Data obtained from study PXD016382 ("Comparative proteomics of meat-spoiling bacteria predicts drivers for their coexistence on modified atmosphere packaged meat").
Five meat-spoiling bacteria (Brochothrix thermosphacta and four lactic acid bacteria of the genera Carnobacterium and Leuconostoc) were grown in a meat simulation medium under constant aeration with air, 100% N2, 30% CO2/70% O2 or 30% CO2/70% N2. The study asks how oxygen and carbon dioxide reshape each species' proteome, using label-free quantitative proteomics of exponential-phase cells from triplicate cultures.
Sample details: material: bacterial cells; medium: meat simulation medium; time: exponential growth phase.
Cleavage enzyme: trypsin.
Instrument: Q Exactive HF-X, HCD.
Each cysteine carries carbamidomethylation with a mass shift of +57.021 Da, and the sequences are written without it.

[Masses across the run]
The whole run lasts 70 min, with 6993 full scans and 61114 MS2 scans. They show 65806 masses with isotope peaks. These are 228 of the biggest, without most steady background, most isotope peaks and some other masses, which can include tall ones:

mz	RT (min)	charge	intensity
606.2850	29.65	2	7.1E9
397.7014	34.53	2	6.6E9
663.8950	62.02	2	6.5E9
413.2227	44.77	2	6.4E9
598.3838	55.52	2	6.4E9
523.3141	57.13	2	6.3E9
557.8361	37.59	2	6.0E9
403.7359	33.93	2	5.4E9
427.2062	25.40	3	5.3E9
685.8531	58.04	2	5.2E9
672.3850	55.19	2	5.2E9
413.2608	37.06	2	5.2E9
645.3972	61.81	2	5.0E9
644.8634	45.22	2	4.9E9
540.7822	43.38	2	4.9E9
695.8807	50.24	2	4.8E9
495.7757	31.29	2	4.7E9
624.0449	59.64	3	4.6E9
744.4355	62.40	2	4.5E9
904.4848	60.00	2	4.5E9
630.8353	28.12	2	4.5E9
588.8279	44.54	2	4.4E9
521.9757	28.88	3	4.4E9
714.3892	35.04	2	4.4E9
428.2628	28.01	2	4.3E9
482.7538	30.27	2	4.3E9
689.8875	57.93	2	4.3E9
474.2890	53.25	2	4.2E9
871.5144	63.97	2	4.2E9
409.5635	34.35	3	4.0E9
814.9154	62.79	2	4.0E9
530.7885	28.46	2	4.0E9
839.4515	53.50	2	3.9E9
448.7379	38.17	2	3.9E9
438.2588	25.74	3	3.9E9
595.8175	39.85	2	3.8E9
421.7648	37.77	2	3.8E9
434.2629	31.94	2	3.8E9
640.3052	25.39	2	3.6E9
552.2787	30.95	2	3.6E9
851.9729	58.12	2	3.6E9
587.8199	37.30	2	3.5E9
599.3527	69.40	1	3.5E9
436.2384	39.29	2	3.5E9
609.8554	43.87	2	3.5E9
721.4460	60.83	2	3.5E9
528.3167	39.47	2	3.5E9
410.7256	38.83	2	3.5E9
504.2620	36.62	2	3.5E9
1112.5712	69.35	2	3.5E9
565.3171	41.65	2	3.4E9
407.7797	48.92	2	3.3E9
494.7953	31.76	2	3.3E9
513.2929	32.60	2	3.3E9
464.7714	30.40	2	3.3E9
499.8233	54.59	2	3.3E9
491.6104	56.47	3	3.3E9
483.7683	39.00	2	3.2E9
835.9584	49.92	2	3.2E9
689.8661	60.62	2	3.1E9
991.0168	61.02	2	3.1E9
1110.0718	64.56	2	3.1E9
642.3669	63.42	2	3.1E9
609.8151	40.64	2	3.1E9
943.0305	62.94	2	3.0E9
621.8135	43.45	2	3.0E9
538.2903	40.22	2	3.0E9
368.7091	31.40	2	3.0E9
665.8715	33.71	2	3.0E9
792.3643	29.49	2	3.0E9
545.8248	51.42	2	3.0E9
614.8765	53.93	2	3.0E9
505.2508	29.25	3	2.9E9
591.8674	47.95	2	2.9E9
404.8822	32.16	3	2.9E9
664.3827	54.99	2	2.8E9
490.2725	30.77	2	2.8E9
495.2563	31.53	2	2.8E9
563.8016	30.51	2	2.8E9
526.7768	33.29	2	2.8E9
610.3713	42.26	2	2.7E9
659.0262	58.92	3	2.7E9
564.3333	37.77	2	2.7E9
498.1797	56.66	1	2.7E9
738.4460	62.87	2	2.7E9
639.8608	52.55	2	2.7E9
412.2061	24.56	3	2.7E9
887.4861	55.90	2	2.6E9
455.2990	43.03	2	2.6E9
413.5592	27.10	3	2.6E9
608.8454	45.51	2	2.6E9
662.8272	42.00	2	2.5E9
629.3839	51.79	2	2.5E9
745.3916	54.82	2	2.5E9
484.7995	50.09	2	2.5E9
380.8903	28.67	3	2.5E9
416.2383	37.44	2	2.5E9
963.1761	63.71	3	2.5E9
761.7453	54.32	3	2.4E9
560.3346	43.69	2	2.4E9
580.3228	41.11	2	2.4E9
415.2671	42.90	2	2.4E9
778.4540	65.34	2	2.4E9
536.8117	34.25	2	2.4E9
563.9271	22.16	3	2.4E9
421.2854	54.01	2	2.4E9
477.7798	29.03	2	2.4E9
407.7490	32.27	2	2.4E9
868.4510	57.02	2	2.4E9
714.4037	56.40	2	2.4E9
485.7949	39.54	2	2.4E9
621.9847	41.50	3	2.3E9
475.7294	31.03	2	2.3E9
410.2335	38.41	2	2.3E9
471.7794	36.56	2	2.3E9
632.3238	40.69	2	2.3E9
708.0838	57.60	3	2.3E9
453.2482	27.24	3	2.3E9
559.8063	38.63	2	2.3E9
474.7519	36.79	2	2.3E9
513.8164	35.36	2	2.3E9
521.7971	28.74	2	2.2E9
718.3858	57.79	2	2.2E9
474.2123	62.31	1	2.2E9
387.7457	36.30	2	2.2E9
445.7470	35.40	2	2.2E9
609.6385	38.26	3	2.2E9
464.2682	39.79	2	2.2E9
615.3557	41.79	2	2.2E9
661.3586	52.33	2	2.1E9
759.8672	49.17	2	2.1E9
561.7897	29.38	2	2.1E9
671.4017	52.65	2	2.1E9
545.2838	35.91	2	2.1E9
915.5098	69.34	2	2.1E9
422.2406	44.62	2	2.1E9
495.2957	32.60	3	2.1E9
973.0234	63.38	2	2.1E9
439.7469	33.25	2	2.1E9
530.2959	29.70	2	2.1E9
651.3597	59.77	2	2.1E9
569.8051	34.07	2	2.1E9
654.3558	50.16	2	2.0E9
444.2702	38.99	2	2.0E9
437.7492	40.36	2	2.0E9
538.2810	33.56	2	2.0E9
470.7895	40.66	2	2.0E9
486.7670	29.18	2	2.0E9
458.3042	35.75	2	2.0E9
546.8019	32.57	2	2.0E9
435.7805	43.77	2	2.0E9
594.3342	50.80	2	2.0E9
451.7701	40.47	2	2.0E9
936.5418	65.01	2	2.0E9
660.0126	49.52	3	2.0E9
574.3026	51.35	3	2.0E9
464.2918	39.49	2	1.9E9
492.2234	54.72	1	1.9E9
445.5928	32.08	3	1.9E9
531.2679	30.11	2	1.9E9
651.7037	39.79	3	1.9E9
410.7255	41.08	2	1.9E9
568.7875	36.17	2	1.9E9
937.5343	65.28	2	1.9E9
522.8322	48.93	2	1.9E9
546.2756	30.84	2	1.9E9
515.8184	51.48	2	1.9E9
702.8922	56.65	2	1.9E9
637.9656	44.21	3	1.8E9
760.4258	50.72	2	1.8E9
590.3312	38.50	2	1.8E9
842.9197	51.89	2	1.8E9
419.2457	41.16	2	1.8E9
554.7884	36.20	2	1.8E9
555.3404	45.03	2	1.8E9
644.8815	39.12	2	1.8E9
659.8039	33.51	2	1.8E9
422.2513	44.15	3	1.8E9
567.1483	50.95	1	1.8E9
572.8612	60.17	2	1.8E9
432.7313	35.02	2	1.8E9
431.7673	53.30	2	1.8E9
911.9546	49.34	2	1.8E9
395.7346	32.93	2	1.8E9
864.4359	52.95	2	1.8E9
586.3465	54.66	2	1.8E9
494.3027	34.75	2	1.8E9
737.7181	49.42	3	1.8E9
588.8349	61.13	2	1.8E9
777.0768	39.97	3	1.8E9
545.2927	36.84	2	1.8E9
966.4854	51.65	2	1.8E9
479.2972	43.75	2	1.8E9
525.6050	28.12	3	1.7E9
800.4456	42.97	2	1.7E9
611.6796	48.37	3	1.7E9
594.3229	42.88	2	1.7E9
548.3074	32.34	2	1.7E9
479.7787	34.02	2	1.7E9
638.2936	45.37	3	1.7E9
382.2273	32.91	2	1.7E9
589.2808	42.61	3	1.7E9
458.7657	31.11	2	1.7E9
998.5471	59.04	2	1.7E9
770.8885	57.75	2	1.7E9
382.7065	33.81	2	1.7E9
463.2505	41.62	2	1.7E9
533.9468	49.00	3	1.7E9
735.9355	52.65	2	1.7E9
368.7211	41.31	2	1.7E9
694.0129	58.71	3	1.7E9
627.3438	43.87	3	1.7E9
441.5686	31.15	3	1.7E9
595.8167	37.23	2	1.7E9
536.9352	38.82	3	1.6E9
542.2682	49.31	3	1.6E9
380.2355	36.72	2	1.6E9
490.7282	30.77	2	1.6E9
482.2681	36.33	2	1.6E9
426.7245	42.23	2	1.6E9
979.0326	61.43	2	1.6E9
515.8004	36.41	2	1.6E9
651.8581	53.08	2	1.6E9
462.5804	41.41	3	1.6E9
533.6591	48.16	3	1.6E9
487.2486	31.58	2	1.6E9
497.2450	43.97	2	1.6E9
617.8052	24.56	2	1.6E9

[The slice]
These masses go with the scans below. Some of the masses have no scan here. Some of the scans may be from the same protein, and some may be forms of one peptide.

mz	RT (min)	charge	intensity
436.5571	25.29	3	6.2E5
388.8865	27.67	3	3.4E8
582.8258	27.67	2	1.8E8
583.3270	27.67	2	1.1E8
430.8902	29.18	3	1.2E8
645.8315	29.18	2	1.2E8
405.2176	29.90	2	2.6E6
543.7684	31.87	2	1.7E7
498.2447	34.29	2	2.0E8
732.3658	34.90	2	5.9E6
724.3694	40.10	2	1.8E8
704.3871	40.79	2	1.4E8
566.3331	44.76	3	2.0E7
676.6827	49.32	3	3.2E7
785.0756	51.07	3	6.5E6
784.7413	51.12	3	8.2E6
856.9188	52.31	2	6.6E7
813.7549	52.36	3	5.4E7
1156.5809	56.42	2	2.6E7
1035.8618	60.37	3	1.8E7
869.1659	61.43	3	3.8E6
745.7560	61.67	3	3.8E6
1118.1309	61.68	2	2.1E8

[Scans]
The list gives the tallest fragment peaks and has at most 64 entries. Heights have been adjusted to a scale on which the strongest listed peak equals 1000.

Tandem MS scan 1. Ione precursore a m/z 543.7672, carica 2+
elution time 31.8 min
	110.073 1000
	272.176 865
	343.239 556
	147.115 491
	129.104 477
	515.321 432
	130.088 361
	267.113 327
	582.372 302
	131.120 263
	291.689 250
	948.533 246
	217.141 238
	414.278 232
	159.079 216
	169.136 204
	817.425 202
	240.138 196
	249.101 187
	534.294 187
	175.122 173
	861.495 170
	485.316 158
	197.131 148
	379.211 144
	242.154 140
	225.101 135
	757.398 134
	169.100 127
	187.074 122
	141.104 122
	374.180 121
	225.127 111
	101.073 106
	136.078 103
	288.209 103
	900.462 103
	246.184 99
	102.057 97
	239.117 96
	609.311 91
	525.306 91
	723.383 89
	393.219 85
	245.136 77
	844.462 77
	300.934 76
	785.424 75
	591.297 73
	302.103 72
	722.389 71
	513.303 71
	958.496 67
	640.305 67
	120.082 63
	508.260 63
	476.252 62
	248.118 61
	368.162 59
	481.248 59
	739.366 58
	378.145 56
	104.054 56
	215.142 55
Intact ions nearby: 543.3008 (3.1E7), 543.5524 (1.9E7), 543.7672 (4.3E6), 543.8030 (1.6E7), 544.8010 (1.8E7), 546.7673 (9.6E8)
Interpretation: DADYKEAFK
Certainty: fairly high, 90%
Close rivals: n/a
Fragment annotation: y1 at 147.115, y6 at 785.424, y6++ at 393.219, y7 at 900.462, b2 at 187.074, b3 at 302.103, y1-H2O at 129.104, y1-NH3 at 130.088, a2 at 159.079, E immonium at 102.057, F immonium at 120.082, Y immonium at 136.078

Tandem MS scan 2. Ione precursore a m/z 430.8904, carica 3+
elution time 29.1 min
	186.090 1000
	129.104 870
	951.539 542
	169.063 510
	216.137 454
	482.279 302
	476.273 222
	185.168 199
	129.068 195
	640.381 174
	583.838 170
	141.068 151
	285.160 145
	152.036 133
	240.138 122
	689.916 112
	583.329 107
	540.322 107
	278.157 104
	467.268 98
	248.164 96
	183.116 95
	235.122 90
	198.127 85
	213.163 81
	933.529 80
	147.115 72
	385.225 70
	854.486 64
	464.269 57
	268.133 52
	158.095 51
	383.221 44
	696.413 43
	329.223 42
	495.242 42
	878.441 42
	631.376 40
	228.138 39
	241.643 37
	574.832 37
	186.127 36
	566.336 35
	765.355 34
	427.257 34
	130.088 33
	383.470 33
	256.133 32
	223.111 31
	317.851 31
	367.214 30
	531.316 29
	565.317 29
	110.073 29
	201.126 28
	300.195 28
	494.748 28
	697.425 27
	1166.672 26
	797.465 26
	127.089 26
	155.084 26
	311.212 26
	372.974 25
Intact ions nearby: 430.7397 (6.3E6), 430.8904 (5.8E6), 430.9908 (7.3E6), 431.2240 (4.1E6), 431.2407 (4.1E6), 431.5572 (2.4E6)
Interpretation: ANVQIEDKDMK
Certainty: high, 99%
Close rivals: n/a
Fragment annotation: y1 at 147.115, y2 at 278.157, y6 at 765.355, y7 at 878.441, b2 at 186.090, b3 at 285.160, y1-H2O at 129.104, y1-NH3 at 130.088, y8-H2O++ at 494.748, y8-NH3++ at 495.242, b2-NH3 at 169.063, b3-NH3 at 268.133, a2 at 158.095

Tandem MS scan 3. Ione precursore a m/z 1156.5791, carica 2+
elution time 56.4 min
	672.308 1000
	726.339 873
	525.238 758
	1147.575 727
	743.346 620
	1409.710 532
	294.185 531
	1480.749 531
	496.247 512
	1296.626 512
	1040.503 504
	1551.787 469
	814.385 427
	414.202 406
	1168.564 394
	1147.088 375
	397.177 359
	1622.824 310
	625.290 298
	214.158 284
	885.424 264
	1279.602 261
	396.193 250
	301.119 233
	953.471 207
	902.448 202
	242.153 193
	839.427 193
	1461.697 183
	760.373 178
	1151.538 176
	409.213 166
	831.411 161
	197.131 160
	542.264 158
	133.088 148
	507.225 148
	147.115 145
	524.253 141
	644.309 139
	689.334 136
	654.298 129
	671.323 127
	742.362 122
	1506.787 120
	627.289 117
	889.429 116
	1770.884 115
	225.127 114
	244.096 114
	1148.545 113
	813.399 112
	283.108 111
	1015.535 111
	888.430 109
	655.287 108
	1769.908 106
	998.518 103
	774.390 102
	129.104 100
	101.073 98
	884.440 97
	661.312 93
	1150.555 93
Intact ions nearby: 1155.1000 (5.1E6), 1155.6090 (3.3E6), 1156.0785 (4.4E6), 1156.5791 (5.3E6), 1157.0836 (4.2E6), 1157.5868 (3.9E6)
Interpretation: QLGDQFAAALQQSNITESDFK selected as M+1
Certainty: high, 99%
Close rivals: n/a
Fragment annotation: y1 at 147.115, y2 at 294.185, y3 at 409.213, y4 at 496.247, y5 at 625.290, y6 at 726.339, y7 at 839.427, y8 at 953.471, y9 at 1040.503, y10 at 1168.564, y11 at 1296.626, y12 at 1409.710, y13 at 1480.749, y14 at 1551.787, y15 at 1622.824, y16 at 1769.908, b2 at 242.153, b4 at 414.202, b5 at 542.264, b6 at 689.334, b7 at 760.373, b8 at 831.411, b9 at 902.448, b10 at 1015.535, y1-H2O at 129.104, y10-H2O at 1150.555, y10-NH3 at 1151.538, y11-NH3 at 1279.602, b2-NH3 at 225.127, b4-H2O at 396.193, b4-NH3 at 397.177, b5-H2O at 524.253, b5-NH3 at 525.238, b6-H2O at 671.323, b6-NH3 at 672.308, b7-H2O at 742.362, b7-NH3 at 743.346, b8-H2O at 813.399, b8-NH3 at 814.385, b9-H2O at 884.440, b9-NH3 at 885.424, a1 at 101.073, a2 at 214.158, parent-NH3++ at 1147.575, internal DQ at 244.096, internal GDQ at 301.119

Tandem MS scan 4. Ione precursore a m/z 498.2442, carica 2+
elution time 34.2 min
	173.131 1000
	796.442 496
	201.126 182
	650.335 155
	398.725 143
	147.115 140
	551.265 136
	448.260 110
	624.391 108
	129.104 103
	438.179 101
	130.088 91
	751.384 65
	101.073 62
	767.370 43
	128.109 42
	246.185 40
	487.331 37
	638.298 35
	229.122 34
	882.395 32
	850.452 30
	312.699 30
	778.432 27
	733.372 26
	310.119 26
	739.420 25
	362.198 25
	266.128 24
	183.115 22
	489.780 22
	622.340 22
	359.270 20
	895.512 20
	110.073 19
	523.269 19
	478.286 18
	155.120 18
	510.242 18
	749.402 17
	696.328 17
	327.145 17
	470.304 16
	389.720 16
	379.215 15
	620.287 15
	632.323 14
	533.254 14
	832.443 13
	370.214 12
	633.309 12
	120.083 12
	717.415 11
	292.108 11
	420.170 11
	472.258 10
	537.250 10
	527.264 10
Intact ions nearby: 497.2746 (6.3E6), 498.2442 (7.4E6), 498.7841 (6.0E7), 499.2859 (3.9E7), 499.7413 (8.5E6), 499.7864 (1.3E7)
Interpretation: LDAGEDFTK
Certainty: fairly high, 90%
Close rivals: n/a
Fragment annotation: y1 at 147.115, y6 at 696.328, y7 at 767.370, y8 at 882.395, b2 at 229.122, y1-H2O at 129.104, y1-NH3 at 130.088, a2 at 201.126, F immonium at 120.083

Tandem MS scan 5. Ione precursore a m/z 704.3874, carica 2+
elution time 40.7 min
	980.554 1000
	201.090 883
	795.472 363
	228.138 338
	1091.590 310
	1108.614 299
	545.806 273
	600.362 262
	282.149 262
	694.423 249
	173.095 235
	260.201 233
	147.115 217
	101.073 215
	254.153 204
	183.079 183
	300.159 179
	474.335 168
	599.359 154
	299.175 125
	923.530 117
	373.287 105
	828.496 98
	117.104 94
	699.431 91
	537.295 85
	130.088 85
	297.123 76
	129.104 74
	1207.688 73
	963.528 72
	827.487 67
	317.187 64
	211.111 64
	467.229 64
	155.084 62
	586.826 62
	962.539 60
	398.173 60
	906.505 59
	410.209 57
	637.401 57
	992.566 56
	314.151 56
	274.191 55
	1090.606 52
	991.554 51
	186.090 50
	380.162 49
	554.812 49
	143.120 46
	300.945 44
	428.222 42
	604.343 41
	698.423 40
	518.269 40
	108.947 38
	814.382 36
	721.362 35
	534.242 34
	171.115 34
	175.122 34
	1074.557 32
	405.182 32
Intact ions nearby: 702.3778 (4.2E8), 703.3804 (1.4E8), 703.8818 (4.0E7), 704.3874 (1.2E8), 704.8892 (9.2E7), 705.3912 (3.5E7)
Interpretation: EAVQGQTGYTILK
Certainty: high, 99%
Close rivals: n/a
Fragment annotation: y1 at 147.115, y2 at 260.201, y3 at 373.287, y4 at 474.335, y5 at 637.401, y6 at 694.423, y7 at 795.472, y8 at 923.530, y9 at 980.554, y10 at 1108.614, y10++ at 554.812, y11 at 1207.688, y11++ at 604.343, b2 at 201.090, b3 at 300.159, b4 at 428.222, y1-H2O at 129.104, y1-NH3 at 130.088, y8-NH3 at 906.505, y9-H2O at 962.539, y9-NH3 at 963.528, y10-H2O at 1090.606, y10-NH3 at 1091.590, y10-H2O++ at 545.806, b2-H2O at 183.079, b3-H2O at 282.149, b4-H2O at 410.209, b5-H2O at 467.229, a2 at 173.095, internal AV-CO at 143.120, internal AV at 171.115, internal QG at 186.090, internal VQ at 228.138, internal AVQ at 299.175, internal QGQ at 314.151, Q immonium at 101.073

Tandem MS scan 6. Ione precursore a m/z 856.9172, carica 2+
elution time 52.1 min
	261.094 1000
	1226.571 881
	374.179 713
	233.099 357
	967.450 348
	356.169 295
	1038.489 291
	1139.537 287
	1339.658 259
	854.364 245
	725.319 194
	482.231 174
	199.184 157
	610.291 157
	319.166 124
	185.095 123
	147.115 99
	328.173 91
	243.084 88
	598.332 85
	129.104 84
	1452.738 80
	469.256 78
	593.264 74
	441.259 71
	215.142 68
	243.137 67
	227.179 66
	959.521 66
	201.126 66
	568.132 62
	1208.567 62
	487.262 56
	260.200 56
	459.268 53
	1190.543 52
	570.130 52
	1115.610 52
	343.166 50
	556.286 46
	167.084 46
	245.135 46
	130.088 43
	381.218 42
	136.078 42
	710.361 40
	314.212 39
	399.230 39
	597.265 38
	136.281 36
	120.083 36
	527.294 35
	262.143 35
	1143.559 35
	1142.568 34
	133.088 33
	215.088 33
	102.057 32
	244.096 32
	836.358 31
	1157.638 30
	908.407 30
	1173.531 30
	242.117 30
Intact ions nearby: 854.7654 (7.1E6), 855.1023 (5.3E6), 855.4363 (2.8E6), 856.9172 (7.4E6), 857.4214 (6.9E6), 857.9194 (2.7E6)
Interpretation: EMLISTALEDQYGDK
Certainty: high, 99%
Close rivals: n/a
Fragment annotation: y1 at 147.115, y2 at 262.143, y3 at 319.166, y4 at 482.231, y5 at 610.291, y6 at 725.319, y7 at 854.364, y8 at 967.450, y9 at 1038.489, y10 at 1139.537, y11 at 1226.571, y12 at 1339.658, y13 at 1452.738, b2 at 261.094, b3 at 374.179, b4 at 487.262, y1-H2O at 129.104, y1-NH3 at 130.088, y5-NH3 at 593.264, y7-H2O at 836.358, y11-H2O at 1208.567, b2-H2O at 243.084, b3-H2O at 356.169, b4-H2O at 469.256, b5-H2O at 556.286, a1 at 102.057, a2 at 233.099, a4 at 459.268, internal LI-CO at 199.184, internal IS at 201.126, internal LE-CO at 215.142, internal LI at 227.179, internal LE at 243.137, internal DQ at 244.096, internal ML at 245.135, internal LIS at 314.212, Y immonium at 136.078

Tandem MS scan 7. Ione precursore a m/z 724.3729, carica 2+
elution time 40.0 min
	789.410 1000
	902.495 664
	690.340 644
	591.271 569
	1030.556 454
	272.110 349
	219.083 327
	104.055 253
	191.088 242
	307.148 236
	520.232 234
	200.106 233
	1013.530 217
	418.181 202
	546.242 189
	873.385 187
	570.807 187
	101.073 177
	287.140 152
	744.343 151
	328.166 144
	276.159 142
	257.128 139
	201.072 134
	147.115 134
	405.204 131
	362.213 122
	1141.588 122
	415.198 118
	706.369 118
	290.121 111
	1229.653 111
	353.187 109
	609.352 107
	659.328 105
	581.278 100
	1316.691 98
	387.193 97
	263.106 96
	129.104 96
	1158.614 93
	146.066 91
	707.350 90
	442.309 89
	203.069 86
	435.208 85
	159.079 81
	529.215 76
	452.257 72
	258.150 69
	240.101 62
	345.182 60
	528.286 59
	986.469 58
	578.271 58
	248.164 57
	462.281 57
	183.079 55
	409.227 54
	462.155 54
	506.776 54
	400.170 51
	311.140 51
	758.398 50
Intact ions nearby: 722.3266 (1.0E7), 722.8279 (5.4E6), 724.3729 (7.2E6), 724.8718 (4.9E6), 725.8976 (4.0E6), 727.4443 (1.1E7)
Interpretation: MSAQQIVVADEEK
Certainty: fairly high, 90%
Close rivals: n/a
Fragment annotation: y1 at 147.115, y2 at 276.159, y3 at 405.204, y4 at 520.232, y5 at 591.271, y6 at 690.340, y7 at 789.410, y8 at 902.495, y9 at 1030.556, y10 at 1158.614, y11 at 1229.653, y12 at 1316.691, b2 at 219.083, b3 at 290.121, b4 at 418.181, b5 at 546.242, b6 at 659.328, b7 at 758.398, y1-H2O at 129.104, y2-H2O at 258.150, y3-H2O at 387.193, y9-NH3 at 1013.530, y9-H2O++ at 506.776, y10-NH3 at 1141.588, y10-H2O++ at 570.807, b2-H2O at 201.072, b3-H2O at 272.110, b4-H2O at 400.170, b5-NH3 at 529.215, a2 at 191.088, internal SA at 159.079, internal AQ at 200.106, internal QQ at 257.128, internal SAQ at 287.140, internal AQQ at 328.166, internal SAQQ at 415.198, Q immonium at 101.073, M immonium at 104.055

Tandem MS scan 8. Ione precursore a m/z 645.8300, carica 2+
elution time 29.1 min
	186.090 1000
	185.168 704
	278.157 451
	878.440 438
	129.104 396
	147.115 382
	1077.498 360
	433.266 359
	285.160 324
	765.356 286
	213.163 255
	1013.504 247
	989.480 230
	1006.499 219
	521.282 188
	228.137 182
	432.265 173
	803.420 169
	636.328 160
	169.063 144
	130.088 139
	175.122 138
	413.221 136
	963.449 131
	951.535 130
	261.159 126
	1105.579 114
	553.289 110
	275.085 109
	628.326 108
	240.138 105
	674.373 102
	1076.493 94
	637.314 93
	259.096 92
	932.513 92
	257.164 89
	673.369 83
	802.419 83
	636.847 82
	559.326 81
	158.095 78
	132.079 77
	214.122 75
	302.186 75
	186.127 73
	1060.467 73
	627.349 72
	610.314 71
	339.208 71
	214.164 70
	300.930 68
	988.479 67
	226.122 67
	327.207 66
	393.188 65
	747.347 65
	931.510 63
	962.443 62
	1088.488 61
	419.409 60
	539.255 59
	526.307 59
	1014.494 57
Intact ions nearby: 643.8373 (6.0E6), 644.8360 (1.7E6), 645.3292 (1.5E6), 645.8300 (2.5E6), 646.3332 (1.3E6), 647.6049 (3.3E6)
Same neutral mass as scan 2, in a different charge state and at about the same time. Shared peaks include scan 2's b2, b3, y1, y2, y6 and y7.
Interpretation: ANVQIEDKDMK
Certainty: high, 99%
Close rivals: n/a
Fragment annotation: y1 at 147.115, y2 at 278.157, y3 at 393.188, y4 at 521.282, y6 at 765.356, y7 at 878.440, y8 at 1006.499, y9 at 1105.579, y9++ at 553.289, y10++ at 610.314, b2 at 186.090, b3 at 285.160, b4 at 413.221, b5 at 526.307, b9 at 1013.504, y1-H2O at 129.104, y1-NH3 at 130.088, y6-H2O at 747.347, y8-NH3 at 989.480, b2-NH3 at 169.063, a2 at 158.095, a3 at 257.164, parent-NH3++ at 637.314, internal NV-CO at 186.127, internal NV at 214.122, internal VQ at 228.137
Probably mixed in: LVNCENANLNK, 2+, precursor 644.83. Ions: b2 at 213.163, y2 at 261.159, b3 at 327.207, y5 at 559.326, y6 at 673.369, y7 at 802.419, y9 at 1076.493

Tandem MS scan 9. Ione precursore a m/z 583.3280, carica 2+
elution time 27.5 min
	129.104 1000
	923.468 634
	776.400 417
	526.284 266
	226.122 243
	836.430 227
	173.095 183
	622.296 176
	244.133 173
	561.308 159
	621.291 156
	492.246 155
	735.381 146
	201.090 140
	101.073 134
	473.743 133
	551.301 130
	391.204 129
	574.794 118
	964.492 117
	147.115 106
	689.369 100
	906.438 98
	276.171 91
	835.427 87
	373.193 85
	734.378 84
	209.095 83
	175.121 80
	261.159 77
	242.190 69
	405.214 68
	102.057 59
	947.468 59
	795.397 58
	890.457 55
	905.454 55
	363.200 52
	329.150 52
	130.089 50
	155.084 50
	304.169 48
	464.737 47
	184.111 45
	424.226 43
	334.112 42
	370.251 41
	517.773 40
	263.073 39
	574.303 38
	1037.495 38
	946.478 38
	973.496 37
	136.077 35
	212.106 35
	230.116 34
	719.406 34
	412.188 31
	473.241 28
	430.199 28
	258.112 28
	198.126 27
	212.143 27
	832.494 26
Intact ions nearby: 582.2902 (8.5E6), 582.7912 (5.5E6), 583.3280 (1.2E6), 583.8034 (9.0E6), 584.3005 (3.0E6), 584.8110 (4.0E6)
Interpretation: IKQEELYNK selected as M+1
Certainty: fairly high, 90%
Close rivals: n/a
Fragment annotation: y1 at 147.115, y2 at 261.159, y3 at 424.226, y6 at 795.397, y7 at 923.468, y8++ at 526.284, b2 at 242.190, b3 at 370.251, y1-H2O at 129.104, y1-NH3 at 130.089, y2-NH3 at 244.133, y7-H2O at 905.454, y7-NH3 at 906.438, y8-NH3++ at 517.773, Q immonium at 101.073, E immonium at 102.057, Y immonium at 136.077

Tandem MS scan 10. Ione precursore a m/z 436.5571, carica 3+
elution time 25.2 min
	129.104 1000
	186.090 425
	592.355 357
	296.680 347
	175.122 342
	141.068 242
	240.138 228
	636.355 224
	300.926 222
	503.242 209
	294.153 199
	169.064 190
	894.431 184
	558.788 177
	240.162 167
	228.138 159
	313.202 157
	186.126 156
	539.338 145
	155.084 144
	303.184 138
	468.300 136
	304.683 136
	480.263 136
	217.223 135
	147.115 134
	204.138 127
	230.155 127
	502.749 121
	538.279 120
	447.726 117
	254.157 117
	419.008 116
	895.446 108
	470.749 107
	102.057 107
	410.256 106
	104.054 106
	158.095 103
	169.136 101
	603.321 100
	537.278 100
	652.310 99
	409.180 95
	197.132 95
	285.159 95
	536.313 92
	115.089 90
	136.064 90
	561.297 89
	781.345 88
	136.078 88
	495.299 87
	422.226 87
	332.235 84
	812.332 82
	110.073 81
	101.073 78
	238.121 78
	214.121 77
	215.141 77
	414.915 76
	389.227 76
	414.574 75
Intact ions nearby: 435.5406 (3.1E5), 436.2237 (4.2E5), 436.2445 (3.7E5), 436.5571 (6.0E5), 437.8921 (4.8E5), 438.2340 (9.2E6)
Interpretation: ANVQIEDKDM[+15.9949]K selected as M+1
Certainty: high, 99%
Close rivals: n/a
Fragment annotation: y1 at 147.115, y2 at 294.153, y3 at 409.180, y4 at 537.278, y5 at 652.310, y6 at 781.345, y7 at 894.431, y7++ at 447.726, b2 at 186.090, b3 at 285.159, y1-H2O at 129.104, y2-CH4SO at 230.155, y8-H2O++ at 502.749, y8-NH3++ at 503.242, b2-NH3 at 169.064, a2 at 158.095, Q immonium at 101.073, E immonium at 102.057, M immonium at 104.054, y4 isotope at 538.279

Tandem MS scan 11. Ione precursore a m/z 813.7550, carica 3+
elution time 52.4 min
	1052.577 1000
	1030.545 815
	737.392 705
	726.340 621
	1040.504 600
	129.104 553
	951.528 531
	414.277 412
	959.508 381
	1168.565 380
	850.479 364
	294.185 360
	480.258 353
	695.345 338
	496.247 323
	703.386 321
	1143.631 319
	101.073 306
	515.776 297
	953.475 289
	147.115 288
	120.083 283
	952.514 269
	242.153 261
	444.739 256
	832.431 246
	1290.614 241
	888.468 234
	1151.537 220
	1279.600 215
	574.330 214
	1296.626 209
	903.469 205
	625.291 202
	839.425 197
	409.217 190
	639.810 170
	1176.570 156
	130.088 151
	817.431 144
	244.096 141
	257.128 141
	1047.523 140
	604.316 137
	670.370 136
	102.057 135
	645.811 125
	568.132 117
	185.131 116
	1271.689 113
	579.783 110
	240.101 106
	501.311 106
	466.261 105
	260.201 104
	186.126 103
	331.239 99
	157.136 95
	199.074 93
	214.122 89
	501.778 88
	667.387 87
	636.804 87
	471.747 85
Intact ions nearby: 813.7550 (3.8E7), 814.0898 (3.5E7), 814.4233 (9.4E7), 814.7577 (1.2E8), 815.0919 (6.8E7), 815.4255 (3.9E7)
Interpretation: KQLGDQFAAALQQSNITESDFK
Certainty: high, 99%
Close rivals: n/a
Fragment annotation: y1 at 147.115, y2 at 294.185, y4 at 496.247, y5 at 625.291, y6 at 726.340, y7 at 839.425, y8 at 953.475, y9 at 1040.504, y10 at 1168.565, y11 at 1296.626, b7 at 817.431, b7++ at 409.217, b8 at 888.468, b8++ at 444.739, b9 at 959.508, b9++ at 480.258, b10 at 1030.545, b10++ at 515.776, b11 at 1143.631, b12 at 1271.689, y1-H2O at 129.104, y1-NH3 at 130.088, y10-NH3 at 1151.537, y11-NH3 at 1279.600, y11-H2O++ at 639.810, b9-NH3++ at 471.747, internal AL-CO at 157.136, internal AL at 185.131, internal AAA at 214.122, internal QL at 242.153, internal DQ at 244.096, internal QQ at 257.128, Q immonium at 101.073, E immonium at 102.057, F immonium at 120.083
Probably mixed in: KFEQAVEAGSENVTTLYNEAIK, 3+, precursor 814.42. Ions: y2 at 260.201, y3 at 331.239, y5 at 574.330, b5 at 604.316, b6 at 703.386, y6 at 737.392, b7 at 832.431, y7 at 850.479, b8 at 903.469, y8 at 951.528, b10 at 1047.523, y9 at 1052.577, b11 at 1176.570, b12 at 1290.614

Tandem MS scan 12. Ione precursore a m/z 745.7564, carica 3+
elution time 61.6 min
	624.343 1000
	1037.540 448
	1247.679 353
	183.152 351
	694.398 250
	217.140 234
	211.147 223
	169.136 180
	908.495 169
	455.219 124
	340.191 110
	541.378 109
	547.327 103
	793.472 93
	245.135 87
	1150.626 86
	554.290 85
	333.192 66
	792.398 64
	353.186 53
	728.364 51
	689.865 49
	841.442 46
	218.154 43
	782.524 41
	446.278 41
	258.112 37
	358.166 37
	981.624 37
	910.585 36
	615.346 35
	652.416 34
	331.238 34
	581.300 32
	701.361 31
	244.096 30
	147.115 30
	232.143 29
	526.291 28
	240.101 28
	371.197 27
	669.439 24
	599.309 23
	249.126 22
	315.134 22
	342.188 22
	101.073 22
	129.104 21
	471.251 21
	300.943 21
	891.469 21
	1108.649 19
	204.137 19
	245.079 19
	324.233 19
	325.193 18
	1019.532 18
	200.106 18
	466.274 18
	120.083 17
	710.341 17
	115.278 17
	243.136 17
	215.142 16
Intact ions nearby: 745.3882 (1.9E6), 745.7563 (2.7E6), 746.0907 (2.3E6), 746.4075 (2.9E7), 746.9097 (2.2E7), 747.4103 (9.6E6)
Interpretation: EQIIDEIVADQAQLQPILAK
Certainty: fairly high, 90%
Close rivals: n/a
Fragment annotation: y1 at 147.115, y2 at 218.154, y3 at 331.238, y5 at 541.378, y6 at 669.439, y7 at 782.524, y8 at 910.585, y9 at 981.624, b2 at 258.112, b3 at 371.197, b5 at 599.309, b7 at 841.442, y1-H2O at 129.104, y6-NH3 at 652.416, b2-H2O at 240.101, b3-H2O at 353.186, b4-H2O at 466.274, b5-H2O at 581.300, b6-H2O at 710.341, Q immonium at 101.073

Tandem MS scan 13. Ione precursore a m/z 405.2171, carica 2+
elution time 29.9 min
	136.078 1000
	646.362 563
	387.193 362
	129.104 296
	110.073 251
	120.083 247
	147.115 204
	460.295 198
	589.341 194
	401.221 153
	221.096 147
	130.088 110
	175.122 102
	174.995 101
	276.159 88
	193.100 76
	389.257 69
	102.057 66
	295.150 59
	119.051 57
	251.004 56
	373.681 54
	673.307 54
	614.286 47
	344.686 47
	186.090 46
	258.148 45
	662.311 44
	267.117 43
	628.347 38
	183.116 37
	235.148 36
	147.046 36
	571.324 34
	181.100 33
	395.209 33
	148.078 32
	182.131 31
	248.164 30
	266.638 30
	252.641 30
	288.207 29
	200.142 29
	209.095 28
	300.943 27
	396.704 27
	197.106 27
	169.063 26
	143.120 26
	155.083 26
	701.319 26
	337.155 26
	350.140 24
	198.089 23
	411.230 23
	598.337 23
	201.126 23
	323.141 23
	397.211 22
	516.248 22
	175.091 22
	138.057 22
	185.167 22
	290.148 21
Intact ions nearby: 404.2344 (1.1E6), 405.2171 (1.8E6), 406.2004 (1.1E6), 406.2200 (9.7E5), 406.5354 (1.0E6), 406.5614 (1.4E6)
Interpretation: YGEATLR
Certainty: high, 99%
Close rivals: n/a
Fragment annotation: y1 at 175.122, y2 at 288.207, y3 at 389.257, y4 at 460.295, y5 at 589.341, y6 at 646.362, b2 at 221.096, b3 at 350.140, y5-H2O at 571.324, y6-H2O at 628.347, a2 at 193.100, parent-NH3++ at 396.704, E immonium at 102.057, Y immonium at 136.078

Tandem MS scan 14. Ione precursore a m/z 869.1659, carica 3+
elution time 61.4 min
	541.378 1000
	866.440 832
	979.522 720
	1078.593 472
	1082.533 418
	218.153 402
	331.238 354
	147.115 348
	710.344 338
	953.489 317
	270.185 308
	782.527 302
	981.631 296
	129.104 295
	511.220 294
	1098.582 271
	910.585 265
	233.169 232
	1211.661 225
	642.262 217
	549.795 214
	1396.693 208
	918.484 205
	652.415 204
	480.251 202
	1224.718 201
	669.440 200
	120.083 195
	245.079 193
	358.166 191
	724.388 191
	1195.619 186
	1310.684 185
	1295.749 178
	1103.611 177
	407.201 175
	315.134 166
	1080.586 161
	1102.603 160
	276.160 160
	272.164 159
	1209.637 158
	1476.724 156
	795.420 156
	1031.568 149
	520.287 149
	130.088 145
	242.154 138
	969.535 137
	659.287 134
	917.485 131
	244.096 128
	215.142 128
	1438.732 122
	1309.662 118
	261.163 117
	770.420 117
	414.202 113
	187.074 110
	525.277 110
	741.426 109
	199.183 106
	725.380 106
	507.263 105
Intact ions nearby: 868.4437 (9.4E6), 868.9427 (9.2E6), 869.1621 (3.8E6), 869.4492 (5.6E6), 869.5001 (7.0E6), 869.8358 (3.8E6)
Relative to scan 12, the neutral mass is about 370.23 Da heavier. Shared peaks include that scan's y1, y2, y3, y5, y6, y7, y8 and y9. Moved by the same mass: scan 12's b3 to 741.426 (b6 here), b5 to 969.535 (b8 here), b7 to 1211.661 (b10 here).
Interpretation: ELKEQIIDEIVADQAQLQPILAK
Certainty: high, 99%
Close rivals: n/a
Fragment annotation: y1 at 147.115, y2 at 218.153, y3 at 331.238, y5 at 541.378, y6 at 669.440, y7 at 782.527, y8 at 910.585, y9 at 981.631, y11 at 1224.718, y12 at 1295.749, b6 at 741.426, b8 at 969.535, b9 at 1098.582, b9++ at 549.795, b10 at 1211.661, y1-H2O at 129.104, y1-NH3 at 130.088, y6-NH3 at 652.415, a2 at 215.142, internal ADQ at 315.134, internal IDE at 358.166, internal VADQ at 414.202

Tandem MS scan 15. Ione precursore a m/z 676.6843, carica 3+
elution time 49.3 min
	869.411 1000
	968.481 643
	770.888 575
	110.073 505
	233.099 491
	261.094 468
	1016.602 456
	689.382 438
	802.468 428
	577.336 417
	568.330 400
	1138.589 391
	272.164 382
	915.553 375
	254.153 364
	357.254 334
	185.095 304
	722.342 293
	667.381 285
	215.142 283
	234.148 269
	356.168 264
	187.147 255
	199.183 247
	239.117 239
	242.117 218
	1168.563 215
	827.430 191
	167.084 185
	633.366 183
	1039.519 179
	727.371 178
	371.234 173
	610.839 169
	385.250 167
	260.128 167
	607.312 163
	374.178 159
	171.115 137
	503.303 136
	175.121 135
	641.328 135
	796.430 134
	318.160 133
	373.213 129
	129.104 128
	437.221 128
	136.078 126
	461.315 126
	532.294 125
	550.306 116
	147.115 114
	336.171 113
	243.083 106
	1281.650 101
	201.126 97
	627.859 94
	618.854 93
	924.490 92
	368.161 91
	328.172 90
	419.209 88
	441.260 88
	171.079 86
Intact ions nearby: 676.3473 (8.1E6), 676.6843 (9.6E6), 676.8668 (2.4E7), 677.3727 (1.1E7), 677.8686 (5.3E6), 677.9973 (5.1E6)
Interpretation: EMLISTALEDQYGDKVSK selected as M+1
Certainty: high, 99%
Close rivals: n/a
Fragment annotation: y1 at 147.115, y2 at 234.148, y4 at 461.315, y6 at 633.366, y7 at 796.430, y8 at 924.490, y9 at 1039.519, y10 at 1168.563, y11 at 1281.650, y11++ at 641.328, y13++ at 727.371, y14++ at 770.888, y15++ at 827.430, b2 at 261.094, b3 at 374.178, y1-H2O at 129.104, b2-H2O at 243.083, b3-H2O at 356.168, a2 at 233.099, internal STA-H2O at 242.117, internal STA at 260.128, internal ISTA at 373.213, Y immonium at 136.078

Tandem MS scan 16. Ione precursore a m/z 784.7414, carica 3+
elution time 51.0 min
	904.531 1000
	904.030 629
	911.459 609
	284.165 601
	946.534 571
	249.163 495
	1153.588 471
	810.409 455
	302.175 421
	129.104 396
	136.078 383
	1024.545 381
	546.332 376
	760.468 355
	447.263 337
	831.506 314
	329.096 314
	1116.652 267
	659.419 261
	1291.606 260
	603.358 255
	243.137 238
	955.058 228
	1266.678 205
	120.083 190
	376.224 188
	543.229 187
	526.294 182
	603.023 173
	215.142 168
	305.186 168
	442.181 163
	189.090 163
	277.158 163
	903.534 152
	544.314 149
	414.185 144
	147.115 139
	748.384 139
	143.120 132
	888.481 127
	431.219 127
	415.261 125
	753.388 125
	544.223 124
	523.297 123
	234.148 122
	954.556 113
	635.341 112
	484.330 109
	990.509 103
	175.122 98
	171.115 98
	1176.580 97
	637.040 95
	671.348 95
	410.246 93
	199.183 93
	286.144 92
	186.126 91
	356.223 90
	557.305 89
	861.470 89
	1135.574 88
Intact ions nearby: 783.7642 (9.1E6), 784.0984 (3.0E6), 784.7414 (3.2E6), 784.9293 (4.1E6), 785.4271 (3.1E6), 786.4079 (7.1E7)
Interpretation: EGKIENFDNSTGLDATLVAAASK selected as M+1
Certainty: high, 98%
Close rivals: n/a
Fragment annotation: y1 at 147.115, y2 at 234.148, y3 at 305.186, y4 at 376.224, y5 at 447.263, y6 at 546.332, y7 at 659.419, y8 at 760.468, y9 at 831.506, y10 at 946.534, y12 at 1116.652, b5 at 557.305, b6 at 671.348, y1-H2O at 129.104, b4-H2O at 410.246, internal GLD at 286.144, F immonium at 120.083

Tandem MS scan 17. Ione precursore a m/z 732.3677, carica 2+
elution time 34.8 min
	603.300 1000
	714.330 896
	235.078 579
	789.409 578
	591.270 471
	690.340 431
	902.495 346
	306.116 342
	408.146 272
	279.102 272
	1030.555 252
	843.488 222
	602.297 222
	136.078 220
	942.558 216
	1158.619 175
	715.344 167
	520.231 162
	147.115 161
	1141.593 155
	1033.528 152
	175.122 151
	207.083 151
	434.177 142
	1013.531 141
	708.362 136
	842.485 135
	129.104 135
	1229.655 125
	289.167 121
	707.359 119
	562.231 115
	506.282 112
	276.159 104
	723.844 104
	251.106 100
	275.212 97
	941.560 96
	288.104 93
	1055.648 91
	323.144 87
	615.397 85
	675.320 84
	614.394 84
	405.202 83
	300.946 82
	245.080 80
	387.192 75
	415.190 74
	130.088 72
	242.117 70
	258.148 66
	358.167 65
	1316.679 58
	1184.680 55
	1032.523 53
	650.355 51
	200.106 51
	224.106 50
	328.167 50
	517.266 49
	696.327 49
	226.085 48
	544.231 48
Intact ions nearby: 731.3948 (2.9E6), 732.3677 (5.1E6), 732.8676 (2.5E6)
Against scan 7, the neutral mass is about 15.99 Da heavier. The peaks in common include scan 7's y5, y6, y7, y8, y9, y10, y11 and y12. Moved by the same mass: that scan's b2 to 235.078, b3 to 306.116, b4 to 434.177, b5 to 562.231, b6 to 675.320.
Interpretation: M[+15.9949]SAQQIVVADEEK
Certainty: high, 99%
Close rivals: n/a
Fragment annotation: y1 at 147.115, y2 at 276.159, y3 at 405.202, y4 at 520.231, y5 at 591.270, y6 at 690.340, y7 at 789.409, y8 at 902.495, y9 at 1030.555, y10 at 1158.619, y11 at 1229.655, y12 at 1316.679, b2 at 235.078, b3 at 306.116, b4 at 434.177, b5 at 562.231, b6 at 675.320, y1-H2O at 129.104, y1-NH3 at 130.088, y2-H2O at 258.148, y3-H2O at 387.192, y9-NH3 at 1013.531, y10-NH3 at 1141.593, b3-CH4SO at 242.117, b3-H2O at 288.104, b5-H2O at 544.231, a2 at 207.083, internal AQ at 200.106, internal DE at 245.080, internal AQQ at 328.167, internal VADE at 415.190
Probably mixed in: YDELVNNPEIKK, 2+, precursor 731.39. Ions: y2 at 275.212, b2 at 279.102, b3 at 408.146, y5 at 614.394, y7 at 842.485, y8 at 941.560

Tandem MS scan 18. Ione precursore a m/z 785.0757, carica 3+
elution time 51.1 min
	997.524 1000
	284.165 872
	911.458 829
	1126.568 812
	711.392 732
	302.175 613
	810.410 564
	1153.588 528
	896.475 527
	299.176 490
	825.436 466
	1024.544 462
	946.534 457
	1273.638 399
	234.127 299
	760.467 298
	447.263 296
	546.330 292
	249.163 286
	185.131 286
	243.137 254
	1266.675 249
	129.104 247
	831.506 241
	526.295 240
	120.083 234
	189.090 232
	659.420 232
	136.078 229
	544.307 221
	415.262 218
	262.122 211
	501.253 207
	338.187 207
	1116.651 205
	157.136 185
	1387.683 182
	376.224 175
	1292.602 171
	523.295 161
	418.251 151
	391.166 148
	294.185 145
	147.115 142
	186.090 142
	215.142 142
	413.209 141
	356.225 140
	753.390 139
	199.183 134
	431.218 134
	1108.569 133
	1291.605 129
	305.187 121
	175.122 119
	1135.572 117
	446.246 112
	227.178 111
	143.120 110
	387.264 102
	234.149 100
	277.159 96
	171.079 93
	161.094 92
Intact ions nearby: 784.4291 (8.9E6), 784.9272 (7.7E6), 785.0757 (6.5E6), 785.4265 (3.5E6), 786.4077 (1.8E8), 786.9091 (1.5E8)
Interpretation: EGKIENFDNSTGLDATLVAAASK selected as M+2
Certainty: fairly high, 90%
Close rivals: n/a
Fragment annotation: y1 at 147.115, y2 at 234.149, y3 at 305.187, y4 at 376.224, y5 at 447.263, y6 at 546.330, y7 at 659.420, y8 at 760.467, y9 at 831.506, y10 at 946.534, y12 at 1116.651, b12 at 1292.602, y1-H2O at 129.104, F immonium at 120.083

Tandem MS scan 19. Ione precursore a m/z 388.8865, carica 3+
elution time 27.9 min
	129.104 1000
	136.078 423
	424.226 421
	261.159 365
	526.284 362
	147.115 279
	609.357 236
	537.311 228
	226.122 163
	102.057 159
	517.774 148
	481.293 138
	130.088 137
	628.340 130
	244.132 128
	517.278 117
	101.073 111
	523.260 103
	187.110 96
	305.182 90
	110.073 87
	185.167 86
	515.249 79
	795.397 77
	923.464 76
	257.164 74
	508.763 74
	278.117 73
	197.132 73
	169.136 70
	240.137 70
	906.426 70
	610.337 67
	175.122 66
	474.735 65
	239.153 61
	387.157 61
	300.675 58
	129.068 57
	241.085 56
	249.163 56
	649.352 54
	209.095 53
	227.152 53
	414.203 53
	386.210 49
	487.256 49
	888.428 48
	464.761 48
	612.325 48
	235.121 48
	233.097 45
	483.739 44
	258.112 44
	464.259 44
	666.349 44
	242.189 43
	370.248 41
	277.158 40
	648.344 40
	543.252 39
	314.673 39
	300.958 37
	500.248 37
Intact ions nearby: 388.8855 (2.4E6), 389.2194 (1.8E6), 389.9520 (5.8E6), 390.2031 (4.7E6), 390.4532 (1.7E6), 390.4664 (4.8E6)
Interpretation: IKQEELYNK
Certainty: high, 99%
Close rivals: n/a
Fragment annotation: y1 at 147.115, y2 at 261.159, y3 at 424.226, y4 at 537.311, y5 at 666.349, y6 at 795.397, y7 at 923.464, y8++ at 526.284, b2 at 242.189, b3 at 370.248, b5 at 628.340, b5++ at 314.673, y1-H2O at 129.104, y1-NH3 at 130.088, y2-NH3 at 244.132, y5-H2O at 648.344, y7-NH3 at 906.426, y8-H2O++ at 517.278, y8-NH3++ at 517.774, internal LY-CO at 249.163, internal KQ at 257.164, internal QE at 258.112, internal LY at 277.158, internal YN at 278.117, internal KQE at 386.210, internal QEE at 387.157, Q immonium at 101.073, E immonium at 102.057, Y immonium at 136.078

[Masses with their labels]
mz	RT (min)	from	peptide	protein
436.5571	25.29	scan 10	ANVQIEDKDM[+15.9949]K selected as M+1	prsA
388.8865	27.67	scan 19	IKQEELYNK	prsA
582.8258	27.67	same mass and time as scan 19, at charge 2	IKQEELYNK	prsA
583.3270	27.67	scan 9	IKQEELYNK selected as M+1	prsA
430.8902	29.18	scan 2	ANVQIEDKDMK	prsA
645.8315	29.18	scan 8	ANVQIEDKDMK	prsA
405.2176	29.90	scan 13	YGEATLR	prsA
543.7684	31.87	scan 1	DADYKEAFK	prsA
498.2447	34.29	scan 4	LDAGEDFTK	prsA
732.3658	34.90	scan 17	M[+15.9949]SAQQIVVADEEK	prsA
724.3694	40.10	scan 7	MSAQQIVVADEEK	prsA
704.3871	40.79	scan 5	EAVQGQTGYTILK	prsA
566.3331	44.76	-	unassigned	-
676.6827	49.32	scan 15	EMLISTALEDQYGDKVSK selected as M+1	prsA
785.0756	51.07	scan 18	EGKIENFDNSTGLDATLVAAASK selected as M+2	prsA
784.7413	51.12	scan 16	EGKIENFDNSTGLDATLVAAASK selected as M+1	prsA
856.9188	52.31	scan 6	EMLISTALEDQYGDK	prsA
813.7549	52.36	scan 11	KQLGDQFAAALQQSNITESDFK	prsA
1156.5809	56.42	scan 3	QLGDQFAAALQQSNITESDFK selected as M+1	prsA
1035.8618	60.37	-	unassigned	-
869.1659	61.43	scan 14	ELKEQIIDEIVADQAQLQPILAK	prsA
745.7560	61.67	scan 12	EQIIDEIVADQAQLQPILAK	prsA
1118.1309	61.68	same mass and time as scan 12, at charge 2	EQIIDEIVADQAQLQPILAK	prsA

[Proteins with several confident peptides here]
- Scans 1, 2, 3, 4, 5, 6, 7, 8, 9, 10, 11, 12, 13, 14, 15, 16, 17, 18 and 19: 14 peptides of Foldase protein PrsA (prsA, A0A2R7ZZ56). These scans cover residues 34-42, 47-71, 83-104, 125-133, 139-151, 159-167, 182-204, 213-225, 241-263 and 268-278 of its 295 residues.